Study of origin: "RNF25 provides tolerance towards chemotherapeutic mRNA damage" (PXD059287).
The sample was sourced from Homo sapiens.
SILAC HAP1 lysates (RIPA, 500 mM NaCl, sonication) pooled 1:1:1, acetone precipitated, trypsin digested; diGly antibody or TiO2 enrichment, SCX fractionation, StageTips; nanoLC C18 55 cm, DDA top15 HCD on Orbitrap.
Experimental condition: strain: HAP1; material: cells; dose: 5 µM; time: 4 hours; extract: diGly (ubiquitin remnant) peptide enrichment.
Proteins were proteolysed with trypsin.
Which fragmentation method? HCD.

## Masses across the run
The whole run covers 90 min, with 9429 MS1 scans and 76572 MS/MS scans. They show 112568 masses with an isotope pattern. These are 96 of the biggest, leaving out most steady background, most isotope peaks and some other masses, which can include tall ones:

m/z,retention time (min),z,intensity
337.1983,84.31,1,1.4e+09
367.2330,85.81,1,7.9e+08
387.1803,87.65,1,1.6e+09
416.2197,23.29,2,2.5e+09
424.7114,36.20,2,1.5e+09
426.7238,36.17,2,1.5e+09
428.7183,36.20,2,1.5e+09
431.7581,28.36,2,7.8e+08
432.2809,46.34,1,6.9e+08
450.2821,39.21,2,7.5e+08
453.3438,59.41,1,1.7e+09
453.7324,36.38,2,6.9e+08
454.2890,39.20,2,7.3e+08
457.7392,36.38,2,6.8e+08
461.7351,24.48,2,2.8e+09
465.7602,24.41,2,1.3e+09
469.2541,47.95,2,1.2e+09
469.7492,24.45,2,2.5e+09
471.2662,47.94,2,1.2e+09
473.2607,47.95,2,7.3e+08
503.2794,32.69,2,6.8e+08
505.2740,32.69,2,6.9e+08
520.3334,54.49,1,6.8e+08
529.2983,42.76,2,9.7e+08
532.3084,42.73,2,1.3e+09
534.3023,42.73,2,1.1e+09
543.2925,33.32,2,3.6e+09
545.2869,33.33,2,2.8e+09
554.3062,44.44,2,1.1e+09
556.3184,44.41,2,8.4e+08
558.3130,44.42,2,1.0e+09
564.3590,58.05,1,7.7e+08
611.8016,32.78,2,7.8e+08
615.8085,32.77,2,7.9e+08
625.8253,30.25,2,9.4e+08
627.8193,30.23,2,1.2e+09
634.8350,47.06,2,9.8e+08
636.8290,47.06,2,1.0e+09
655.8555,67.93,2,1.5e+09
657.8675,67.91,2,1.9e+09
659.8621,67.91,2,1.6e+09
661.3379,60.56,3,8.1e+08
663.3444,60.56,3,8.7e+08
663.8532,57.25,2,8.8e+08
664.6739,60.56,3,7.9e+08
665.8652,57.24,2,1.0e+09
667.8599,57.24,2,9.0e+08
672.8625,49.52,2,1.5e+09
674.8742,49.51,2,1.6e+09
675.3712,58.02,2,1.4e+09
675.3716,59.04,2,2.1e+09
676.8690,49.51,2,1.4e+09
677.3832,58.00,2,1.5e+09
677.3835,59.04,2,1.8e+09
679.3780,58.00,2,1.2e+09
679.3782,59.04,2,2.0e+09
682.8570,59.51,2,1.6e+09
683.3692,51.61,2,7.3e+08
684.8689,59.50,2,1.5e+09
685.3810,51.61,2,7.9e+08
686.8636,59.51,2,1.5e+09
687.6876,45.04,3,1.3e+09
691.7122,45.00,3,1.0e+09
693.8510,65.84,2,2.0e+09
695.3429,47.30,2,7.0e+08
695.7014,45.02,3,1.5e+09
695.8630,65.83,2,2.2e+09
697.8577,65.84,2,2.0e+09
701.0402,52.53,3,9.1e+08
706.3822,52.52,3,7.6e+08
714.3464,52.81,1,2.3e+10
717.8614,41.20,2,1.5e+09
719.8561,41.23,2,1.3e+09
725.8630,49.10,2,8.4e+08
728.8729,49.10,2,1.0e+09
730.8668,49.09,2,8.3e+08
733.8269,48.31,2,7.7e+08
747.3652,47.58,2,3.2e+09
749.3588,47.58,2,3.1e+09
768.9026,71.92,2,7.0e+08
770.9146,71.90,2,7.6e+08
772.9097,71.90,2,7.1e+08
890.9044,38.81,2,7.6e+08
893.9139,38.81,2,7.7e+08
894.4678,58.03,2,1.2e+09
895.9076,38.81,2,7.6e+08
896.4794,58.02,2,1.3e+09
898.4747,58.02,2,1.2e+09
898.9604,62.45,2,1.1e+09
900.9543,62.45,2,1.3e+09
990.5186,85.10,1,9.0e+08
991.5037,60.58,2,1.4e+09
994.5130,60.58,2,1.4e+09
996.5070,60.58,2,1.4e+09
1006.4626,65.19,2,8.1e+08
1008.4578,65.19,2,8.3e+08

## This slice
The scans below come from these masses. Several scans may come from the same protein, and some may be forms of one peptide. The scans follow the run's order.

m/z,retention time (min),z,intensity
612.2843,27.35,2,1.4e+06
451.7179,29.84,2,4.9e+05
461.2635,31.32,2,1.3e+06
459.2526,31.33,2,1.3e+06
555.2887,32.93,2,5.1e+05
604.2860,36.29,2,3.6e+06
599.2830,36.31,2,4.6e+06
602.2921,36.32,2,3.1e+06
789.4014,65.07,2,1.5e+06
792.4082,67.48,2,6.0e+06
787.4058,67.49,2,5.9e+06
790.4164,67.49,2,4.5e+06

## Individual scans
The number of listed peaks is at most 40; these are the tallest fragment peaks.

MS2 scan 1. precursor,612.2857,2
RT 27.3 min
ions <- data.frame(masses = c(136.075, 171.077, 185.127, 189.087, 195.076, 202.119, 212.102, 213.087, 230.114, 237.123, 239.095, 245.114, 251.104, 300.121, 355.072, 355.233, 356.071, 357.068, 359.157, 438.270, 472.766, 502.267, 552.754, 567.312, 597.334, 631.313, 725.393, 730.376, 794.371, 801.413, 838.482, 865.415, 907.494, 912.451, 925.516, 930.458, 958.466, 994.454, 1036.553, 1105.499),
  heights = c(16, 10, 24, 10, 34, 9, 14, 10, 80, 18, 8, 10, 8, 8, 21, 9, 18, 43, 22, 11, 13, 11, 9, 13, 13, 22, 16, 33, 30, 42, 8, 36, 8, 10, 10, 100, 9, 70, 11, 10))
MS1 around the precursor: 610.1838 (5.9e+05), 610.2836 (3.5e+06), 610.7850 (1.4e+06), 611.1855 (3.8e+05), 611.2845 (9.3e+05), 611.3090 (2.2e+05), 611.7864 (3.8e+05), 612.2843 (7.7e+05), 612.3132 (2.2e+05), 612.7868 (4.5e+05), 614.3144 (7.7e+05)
Peak identities: y1+ at 185.127 | y3+ at 355.233 | y4+ at 502.267 | y5+ at 631.313 | y6+ at 794.371 | y7+ at 865.415 | y8+ at 994.454 | b2+ at 230.114 | b3+ at 359.157 | y4-CH4SO+ at 438.270 | y5-CH4SO+ at 567.312 | y6-CH4SO+ at 730.376 | y7-CH4SO+ at 801.413 | y8-CH4SO+ at 930.458 | y9-NH3+ at 1105.499 | y9-H2O++ at 552.754 | b2-H2O+ at 212.102 | b2-NH3+ at 213.087 | a2+ at 202.119 | imm. Y at 136.075
First choice: TQEAYEM[Oxidation]AVR[Label:13C(6)15N(4)]
Certainty: very high
Source protein: Pseudouridylate synthase TRUB2, mitochondrial (TRUB2, O95900)

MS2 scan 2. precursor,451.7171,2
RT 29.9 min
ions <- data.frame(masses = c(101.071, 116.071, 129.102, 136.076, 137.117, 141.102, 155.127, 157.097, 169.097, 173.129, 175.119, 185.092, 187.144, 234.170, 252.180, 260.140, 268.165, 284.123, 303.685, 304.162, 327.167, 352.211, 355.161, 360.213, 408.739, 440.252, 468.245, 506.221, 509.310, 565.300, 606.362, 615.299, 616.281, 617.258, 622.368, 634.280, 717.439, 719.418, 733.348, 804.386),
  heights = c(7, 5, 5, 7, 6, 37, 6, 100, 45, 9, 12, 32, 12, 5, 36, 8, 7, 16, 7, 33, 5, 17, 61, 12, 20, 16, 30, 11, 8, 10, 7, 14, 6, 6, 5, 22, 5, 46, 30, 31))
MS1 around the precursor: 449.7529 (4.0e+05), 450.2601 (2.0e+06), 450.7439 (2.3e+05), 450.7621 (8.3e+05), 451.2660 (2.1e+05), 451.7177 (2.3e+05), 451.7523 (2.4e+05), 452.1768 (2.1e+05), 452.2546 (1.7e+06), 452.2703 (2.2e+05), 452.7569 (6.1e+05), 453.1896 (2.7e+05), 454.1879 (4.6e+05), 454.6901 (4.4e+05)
Peak identities: y5+ at 615.299 | y4-H2O+ at 468.245 | a2+ at 260.140
First choice: TWEDVSR[Label:13C(6)15N(4)]
Certainty: very low
Source protein: Ral guanine nucleotide dissociation stimulator (RALGDS, Q12967), if the peptide is right

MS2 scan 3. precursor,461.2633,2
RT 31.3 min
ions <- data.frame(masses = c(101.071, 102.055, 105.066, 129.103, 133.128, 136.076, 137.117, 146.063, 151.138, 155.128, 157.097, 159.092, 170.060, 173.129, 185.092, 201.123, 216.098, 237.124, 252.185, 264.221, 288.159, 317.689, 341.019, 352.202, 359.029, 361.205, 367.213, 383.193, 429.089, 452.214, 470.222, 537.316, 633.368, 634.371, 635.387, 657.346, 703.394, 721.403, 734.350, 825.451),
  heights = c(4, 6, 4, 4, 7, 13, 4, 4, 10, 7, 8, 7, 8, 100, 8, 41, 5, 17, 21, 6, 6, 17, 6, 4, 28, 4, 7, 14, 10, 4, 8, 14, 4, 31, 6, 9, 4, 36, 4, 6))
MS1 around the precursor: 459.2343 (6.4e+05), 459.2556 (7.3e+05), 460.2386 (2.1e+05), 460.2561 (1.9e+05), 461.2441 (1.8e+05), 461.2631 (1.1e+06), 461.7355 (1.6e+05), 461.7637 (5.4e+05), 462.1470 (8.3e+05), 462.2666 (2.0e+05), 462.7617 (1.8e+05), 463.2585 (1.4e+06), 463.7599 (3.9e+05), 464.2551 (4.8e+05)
Peak identities: y1+ at 151.138 | y2+ at 252.185 | y3+ at 367.213 | y5+ at 537.316 | y6+ at 634.371 | y6++ at 317.689 | y7+ at 721.403 | y7++ at 361.205 | b2+ at 201.123 | b3+ at 288.159 | y1-H2O+ at 133.128 | y7-H2O+ at 703.394 | y7-H2O++ at 352.202 | a2+ at 173.129 | internal SP-CO at 157.097 | internal SP at 185.092 | internal PGLD at 383.193
First choice: SLSPGLDTK[Label:2H(4)]
Certainty: very high
Source protein: Pseudouridylate synthase TRUB2, mitochondrial (TRUB2, O95900)

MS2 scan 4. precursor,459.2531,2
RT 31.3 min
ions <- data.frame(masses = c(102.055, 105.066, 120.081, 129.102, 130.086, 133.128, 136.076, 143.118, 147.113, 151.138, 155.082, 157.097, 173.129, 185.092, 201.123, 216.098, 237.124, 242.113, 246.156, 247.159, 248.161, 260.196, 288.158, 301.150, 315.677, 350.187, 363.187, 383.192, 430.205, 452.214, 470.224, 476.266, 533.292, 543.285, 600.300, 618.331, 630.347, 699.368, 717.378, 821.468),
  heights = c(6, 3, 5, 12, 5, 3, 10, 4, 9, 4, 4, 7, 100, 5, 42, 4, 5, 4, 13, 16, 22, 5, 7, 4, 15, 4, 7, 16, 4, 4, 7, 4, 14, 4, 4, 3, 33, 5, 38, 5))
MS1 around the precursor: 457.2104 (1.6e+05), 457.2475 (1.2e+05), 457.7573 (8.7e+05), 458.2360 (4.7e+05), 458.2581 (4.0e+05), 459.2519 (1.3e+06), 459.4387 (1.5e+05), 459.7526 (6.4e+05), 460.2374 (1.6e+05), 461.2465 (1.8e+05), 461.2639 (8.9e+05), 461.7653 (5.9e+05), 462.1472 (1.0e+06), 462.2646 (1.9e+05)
Compared with scan 3, the neutral mass is about 4.02 Da lighter. The peaks in common include that scan's b2+ and b3+. Moved by the same mass: scan 3's y1+ to 147.113, y2+ to 248.161, y3+ to 363.187, y5+ to 533.292, y6+ to 630.347.
Peak identities: y1+ at 147.113 | y2+ at 248.161 | y3+ at 363.187 | y5+ at 533.292 | y6+ at 630.347 | y6++ at 315.677 | y7+ at 717.378 | b2+ at 201.123 | b3+ at 288.158 | y1-H2O+ at 129.102 | y1-NH3+ at 130.086 | y7-H2O+ at 699.368 | y7-H2O++ at 350.187 | a2+ at 173.129 | internal PG at 155.082 | internal SP-CO at 157.097 | internal SP at 185.092 | internal SPG at 242.113 | internal PGLD at 383.192
First choice: SLSPGLDTK
Certainty: very high
Source protein: Pseudouridylate synthase TRUB2, mitochondrial (TRUB2, O95900)

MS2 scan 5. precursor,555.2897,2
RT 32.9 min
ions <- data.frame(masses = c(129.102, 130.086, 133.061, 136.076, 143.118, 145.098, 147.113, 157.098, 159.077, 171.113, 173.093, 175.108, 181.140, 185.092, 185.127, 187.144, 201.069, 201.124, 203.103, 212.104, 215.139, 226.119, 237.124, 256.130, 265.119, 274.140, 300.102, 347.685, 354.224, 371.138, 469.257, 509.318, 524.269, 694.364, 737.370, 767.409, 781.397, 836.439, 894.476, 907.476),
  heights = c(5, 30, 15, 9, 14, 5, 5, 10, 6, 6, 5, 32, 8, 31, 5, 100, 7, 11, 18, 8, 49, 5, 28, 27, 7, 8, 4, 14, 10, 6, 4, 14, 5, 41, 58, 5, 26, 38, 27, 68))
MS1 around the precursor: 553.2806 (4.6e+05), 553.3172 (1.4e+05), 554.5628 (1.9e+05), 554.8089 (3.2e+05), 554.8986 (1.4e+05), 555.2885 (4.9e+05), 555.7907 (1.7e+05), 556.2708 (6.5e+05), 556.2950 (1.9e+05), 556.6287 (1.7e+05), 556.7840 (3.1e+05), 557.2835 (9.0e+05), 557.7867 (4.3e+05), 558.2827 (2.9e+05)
Peak identities: y1+ at 181.140 | y4+ at 509.318 | y5+ at 737.370 | y6+ at 836.439 | y7+ at 907.476 | b2+ at 203.103 | b3+ at 274.140 | b2-H2O+ at 185.092 | b3-H2O+ at 256.130 | a2+ at 175.108
First choice: TTAVC[+125.0477]TQVR[+6.0201]
Certainty: high
Source protein: Pseudouridylate synthase TRUB2, mitochondrial (TRUB2, O95900)

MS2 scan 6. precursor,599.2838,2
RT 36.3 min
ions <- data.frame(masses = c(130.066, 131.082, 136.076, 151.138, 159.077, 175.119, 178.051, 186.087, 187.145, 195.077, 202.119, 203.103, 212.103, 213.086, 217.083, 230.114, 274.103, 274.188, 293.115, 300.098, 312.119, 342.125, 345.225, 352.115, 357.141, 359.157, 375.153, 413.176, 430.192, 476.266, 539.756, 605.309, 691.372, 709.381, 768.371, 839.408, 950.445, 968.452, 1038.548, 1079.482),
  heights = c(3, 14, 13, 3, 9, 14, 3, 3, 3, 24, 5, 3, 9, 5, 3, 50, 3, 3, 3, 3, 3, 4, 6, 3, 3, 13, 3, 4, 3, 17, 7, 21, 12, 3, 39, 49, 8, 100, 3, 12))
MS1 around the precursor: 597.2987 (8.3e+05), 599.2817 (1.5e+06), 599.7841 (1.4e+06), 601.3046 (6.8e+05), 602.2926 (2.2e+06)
Relative to scan 1, this peptide measures about 26.00 Da lighter. Recurring here: that scan's b2+ and b3+. Shifted by that mass: that scan's y4+ to 476.266, y5+ to 605.309, y6+ to 768.371, y7+ to 839.408, y8+ to 968.452.
Peak identities: y1+ at 175.119 | y2+ at 274.188 | y3+ at 345.225 | y4+ at 476.266 | y5+ at 605.309 | y6+ at 768.371 | y7+ at 839.408 | y8+ at 968.452 | b2+ at 230.114 | b3+ at 359.157 | b4+ at 430.192 | y8-H2O+ at 950.445 | y9-NH3+ at 1079.482 | y9-H2O++ at 539.756 | b2-H2O+ at 212.103 | b2-NH3+ at 213.086 | a2+ at 202.119 | internal YE at 293.115 | imm. Y at 136.076
First choice: TQEAYEMAVR
Certainty: very high
Source protein: Pseudouridylate synthase TRUB2, mitochondrial (TRUB2, O95900)

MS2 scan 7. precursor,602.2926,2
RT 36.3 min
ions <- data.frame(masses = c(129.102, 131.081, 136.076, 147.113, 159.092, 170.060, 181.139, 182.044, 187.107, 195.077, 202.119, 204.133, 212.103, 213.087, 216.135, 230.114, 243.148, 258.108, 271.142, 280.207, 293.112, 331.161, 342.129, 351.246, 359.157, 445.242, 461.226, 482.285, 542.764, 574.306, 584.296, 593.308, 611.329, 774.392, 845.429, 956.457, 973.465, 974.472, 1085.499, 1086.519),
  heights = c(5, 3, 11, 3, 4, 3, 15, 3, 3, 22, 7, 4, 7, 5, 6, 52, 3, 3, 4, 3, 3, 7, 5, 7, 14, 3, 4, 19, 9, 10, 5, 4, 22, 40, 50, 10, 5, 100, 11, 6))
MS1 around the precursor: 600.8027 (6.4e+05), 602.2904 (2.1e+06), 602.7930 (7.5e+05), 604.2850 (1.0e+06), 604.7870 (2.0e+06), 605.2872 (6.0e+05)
Compared with scan 6, this peptide measures about 6.02 Da heavier. Shared peaks include scan 6's b2+ and b3+. Moved by the same mass: scan 6's y1+ to 181.139, y2+ to 280.207, y3+ to 351.246, y4+ to 482.285, y5+ to 611.329.
Peak identities: y1+ at 181.139 | y2+ at 280.207 | y3+ at 351.246 | y4+ at 482.285 | y5+ at 611.329 | y6+ at 774.392 | y7+ at 845.429 | y8+ at 974.472 | b2+ at 230.114 | b3+ at 359.157 | y8-H2O+ at 956.457 | y9-NH3+ at 1085.499 | y9-H2O++ at 542.764 | b2-H2O+ at 212.103 | b2-NH3+ at 213.087 | b3-NH3+ at 342.129 | a2+ at 202.119 | a3+ at 331.161 | internal QE at 258.108 | internal YE at 293.112 | imm. Y at 136.076
First choice: TQEAYEMAVR[Label:13C(6)]
Certainty: very high
Source protein: Pseudouridylate synthase TRUB2, mitochondrial (TRUB2, O95900)

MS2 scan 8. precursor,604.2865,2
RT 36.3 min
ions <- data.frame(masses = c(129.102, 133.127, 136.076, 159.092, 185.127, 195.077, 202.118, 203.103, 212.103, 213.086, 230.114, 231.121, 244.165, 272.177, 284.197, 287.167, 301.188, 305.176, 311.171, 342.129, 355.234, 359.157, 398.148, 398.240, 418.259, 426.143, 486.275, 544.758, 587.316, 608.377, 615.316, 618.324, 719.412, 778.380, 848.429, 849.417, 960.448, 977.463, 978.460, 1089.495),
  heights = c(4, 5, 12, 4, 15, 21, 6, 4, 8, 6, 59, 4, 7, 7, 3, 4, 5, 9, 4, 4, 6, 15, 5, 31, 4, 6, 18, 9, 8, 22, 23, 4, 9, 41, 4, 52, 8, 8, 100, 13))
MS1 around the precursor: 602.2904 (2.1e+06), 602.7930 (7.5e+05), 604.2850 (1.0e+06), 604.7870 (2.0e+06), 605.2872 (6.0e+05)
Against scan 6, this peptide measures about 10.01 Da heavier. Shared peaks include that scan's b2+ and b3+. Shifted by that mass: scan 6's y1+ to 185.127, y2+ to 284.197, y3+ to 355.234, y4+ to 486.275, y5+ to 615.316.
Peak identities: y1+ at 185.127 | y2+ at 284.197 | y3+ at 355.234 | y4+ at 486.275 | y5+ at 615.316 | y6+ at 778.380 | y7+ at 849.417 | y8+ at 978.460 | b2+ at 230.114 | b3+ at 359.157 | y8-H2O+ at 960.448 | y9-NH3+ at 1089.495 | y9-H2O++ at 544.758 | b2-H2O+ at 212.103 | b2-NH3+ at 213.086 | b3-NH3+ at 342.129 | a2+ at 202.118 | imm. Y at 136.076
First choice: TQEAYEMAVR[Label:13C(6)15N(4)]
Certainty: very high
Source protein: Pseudouridylate synthase TRUB2, mitochondrial (TRUB2, O95900)

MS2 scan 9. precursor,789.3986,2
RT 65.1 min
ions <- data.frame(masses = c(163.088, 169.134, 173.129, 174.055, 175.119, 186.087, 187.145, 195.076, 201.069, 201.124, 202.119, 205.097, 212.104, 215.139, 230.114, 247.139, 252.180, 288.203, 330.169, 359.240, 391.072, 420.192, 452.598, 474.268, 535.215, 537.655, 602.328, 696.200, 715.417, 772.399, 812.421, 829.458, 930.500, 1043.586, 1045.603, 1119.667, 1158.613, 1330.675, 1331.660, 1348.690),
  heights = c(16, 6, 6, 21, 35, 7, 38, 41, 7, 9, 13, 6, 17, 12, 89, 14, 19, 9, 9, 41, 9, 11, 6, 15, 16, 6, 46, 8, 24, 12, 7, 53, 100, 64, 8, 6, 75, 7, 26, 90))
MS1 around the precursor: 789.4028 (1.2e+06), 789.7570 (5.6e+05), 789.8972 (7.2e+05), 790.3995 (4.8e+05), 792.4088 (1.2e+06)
Peak identities: y1+ at 175.119 | y2+ at 288.203 | y3+ at 359.240 | y4+ at 474.268 | y5+ at 602.328 | y6+ at 715.417 | y7+ at 829.458 | y8+ at 930.500 | y9+ at 1043.586 | y10+ at 1158.613 | y11+ at 1348.690 | b2+ at 230.114 | b3+ at 420.192 | b4+ at 535.215 | y7-NH3+ at 812.421 | y11-H2O+ at 1330.675 | y11-NH3+ at 1331.660 | b2-H2O+ at 212.104 | a2+ at 202.119 | internal LT-CO at 187.145 | internal LT at 215.139 | internal DLT at 330.169
First choice: TQW[Trp->Kynurenin]DLTNIQDAIR
Certainty: high
Source protein: Pseudouridylate synthase TRUB2, mitochondrial (TRUB2, O95900)

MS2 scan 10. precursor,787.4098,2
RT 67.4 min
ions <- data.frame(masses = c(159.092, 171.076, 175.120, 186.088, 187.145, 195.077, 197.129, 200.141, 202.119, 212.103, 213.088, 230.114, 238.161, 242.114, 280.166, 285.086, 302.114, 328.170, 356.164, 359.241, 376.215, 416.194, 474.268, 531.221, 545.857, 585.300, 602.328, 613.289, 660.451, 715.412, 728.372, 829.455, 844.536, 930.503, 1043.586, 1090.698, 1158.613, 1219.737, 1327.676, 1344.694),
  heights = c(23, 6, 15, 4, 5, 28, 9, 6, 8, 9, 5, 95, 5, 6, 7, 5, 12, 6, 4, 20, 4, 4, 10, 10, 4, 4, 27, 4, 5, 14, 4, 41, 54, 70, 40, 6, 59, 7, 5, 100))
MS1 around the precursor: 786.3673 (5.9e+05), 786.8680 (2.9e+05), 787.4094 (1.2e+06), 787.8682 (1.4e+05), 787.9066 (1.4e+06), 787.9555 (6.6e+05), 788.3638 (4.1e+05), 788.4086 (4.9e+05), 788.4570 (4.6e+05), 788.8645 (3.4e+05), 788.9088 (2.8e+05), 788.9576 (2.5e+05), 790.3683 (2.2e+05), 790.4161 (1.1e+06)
Compared with scan 9, the neutral mass is about 3.98 Da lighter. Recurring here: that scan's y3+, y4+, y5+, y6+, y7+, y8+, y9+ and y10+. Moved by the same mass: that scan's y11+ to 1344.694.
Peak identities: y1+ at 175.120 | y3+ at 359.241 | y4+ at 474.268 | y5+ at 602.328 | y6+ at 715.412 | y7+ at 829.455 | y8+ at 930.503 | y9+ at 1043.586 | y10+ at 1158.613 | y11+ at 1344.694 | b2+ at 230.114 | b3+ at 416.194 | b4+ at 531.221 | y5-NH3+ at 585.300 | y11-NH3+ at 1327.676 | y12-NH3++ at 728.372 | b2-H2O+ at 212.103 | b2-NH3+ at 213.088 | a2+ at 202.119 | internal WD at 302.114 | imm. W at 159.092
First choice: TQWDLTNIQDAIR
Certainty: high
Source protein: Pseudouridylate synthase TRUB2, mitochondrial (TRUB2, O95900)

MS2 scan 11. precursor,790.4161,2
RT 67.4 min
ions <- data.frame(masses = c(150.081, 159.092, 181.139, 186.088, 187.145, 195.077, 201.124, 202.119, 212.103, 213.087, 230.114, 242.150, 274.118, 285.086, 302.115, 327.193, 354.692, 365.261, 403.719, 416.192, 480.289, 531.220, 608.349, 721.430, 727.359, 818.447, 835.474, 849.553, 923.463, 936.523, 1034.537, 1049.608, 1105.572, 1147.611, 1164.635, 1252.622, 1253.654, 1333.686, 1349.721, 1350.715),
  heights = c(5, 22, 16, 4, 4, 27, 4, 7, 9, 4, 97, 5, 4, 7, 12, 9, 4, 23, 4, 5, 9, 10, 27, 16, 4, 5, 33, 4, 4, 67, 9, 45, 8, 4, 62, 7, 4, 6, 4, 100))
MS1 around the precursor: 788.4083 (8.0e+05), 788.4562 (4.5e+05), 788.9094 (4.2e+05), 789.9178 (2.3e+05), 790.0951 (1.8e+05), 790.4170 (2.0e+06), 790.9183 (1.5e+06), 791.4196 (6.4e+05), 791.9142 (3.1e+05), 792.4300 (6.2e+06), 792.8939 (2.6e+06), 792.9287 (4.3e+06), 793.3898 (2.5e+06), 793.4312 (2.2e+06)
Relative to scan 10, the neutral mass is about 6.01 Da heavier. The peaks in common include that scan's b2+, b3+ and b4+. Moved by the same mass: that scan's y3+ to 365.261, y4+ to 480.289, y5+ to 608.349, y6+ to 721.430, y7+ to 835.474.
Peak identities: y1+ at 181.139 | y3+ at 365.261 | y4+ at 480.289 | y5+ at 608.349 | y6+ at 721.430 | y7+ at 835.474 | y8+ at 936.523 | y9+ at 1049.608 | y10+ at 1164.635 | y11+ at 1350.715 | b2+ at 230.114 | b3+ at 416.192 | b4+ at 531.220 | y7-NH3+ at 818.447 | y10-NH3+ at 1147.611 | y11-NH3+ at 1333.686 | b2-H2O+ at 212.103 | b2-NH3+ at 213.087 | a2+ at 202.119 | internal IQ at 242.150 | internal WD-CO at 274.118 | internal WD at 302.115 | imm. W at 159.092
First choice: TQWDLTNIQDAIR[Label:13C(6)]
Certainty: very high
Source protein: Pseudouridylate synthase TRUB2, mitochondrial (TRUB2, O95900)

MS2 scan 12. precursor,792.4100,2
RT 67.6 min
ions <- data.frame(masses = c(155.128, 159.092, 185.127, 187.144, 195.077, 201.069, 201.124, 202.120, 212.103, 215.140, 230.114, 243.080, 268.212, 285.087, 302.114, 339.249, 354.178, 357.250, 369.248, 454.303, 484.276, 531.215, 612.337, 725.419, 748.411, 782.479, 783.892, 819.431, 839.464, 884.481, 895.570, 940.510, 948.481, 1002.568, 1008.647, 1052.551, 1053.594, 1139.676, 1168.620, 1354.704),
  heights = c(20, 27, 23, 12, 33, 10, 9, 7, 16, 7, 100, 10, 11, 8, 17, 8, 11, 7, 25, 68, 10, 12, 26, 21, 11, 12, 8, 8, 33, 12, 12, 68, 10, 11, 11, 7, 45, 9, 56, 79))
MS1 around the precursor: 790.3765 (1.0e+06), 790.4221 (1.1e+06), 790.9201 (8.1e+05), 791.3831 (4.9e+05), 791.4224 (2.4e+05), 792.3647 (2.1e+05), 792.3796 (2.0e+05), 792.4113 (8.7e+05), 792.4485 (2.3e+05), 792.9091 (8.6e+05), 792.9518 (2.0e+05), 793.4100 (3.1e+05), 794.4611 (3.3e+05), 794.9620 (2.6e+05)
Relative to scan 10, this peptide measures about 10.00 Da heavier. Shared peaks include that scan's b2+. Shifted by that mass: scan 10's y3+ to 369.248, y4+ to 484.276, y5+ to 612.337, y6+ to 725.419, y7+ to 839.464.
Peak identities: y1+ at 185.127 | y3+ at 369.248 | y4+ at 484.276 | y5+ at 612.337 | y6+ at 725.419 | y7+ at 839.464 | y8+ at 940.510 | y9+ at 1053.594 | y10+ at 1168.620 | y11+ at 1354.704 | b2+ at 230.114 | b2-H2O+ at 212.103 | a2+ at 202.120 | precursor-NH3++ at 783.892 | internal LT-CO at 187.144 | internal LT at 215.140 | internal WD at 302.114 | imm. W at 159.092
First choice: TQWDLTNIQDAIR[Label:13C(6)15N(4)]
Certainty: very high
Source protein: Pseudouridylate synthase TRUB2, mitochondrial (TRUB2, O95900)

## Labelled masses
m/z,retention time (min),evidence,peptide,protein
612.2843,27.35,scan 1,TQEAYEM[Oxidation]AVR[Label:13C(6)15N(4)],TRUB2
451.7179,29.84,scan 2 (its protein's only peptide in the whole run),TWEDVSR[Label:13C(6)15N(4)] (only a guess),"RALGDS, if the peptide is right (rests on one peptide)"
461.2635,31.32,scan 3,SLSPGLDTK[Label:2H(4)],TRUB2
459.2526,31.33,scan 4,SLSPGLDTK,TRUB2
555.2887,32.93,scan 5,TTAVC[+125.0477]TQVR[+6.0201],TRUB2
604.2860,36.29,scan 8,TQEAYEMAVR[Label:13C(6)15N(4)],TRUB2
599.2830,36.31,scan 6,TQEAYEMAVR,TRUB2
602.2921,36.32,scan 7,TQEAYEMAVR[Label:13C(6)],TRUB2
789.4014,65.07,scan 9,TQW[Trp->Kynurenin]DLTNIQDAIR,TRUB2
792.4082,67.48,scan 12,TQWDLTNIQDAIR[Label:13C(6)15N(4)],TRUB2
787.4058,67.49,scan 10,TQWDLTNIQDAIR,TRUB2
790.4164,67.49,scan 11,TQWDLTNIQDAIR[Label:13C(6)],TRUB2

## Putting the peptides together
- Scans 1, 3, 4, 5, 6, 7, 8, 9, 10, 11 and 12: 4 peptides of Pseudouridylate synthase TRUB2, mitochondrial (TRUB2, O95900). These scans cover residues 186-195, 248-256, 272-284 and 297-305 of its 331 residues.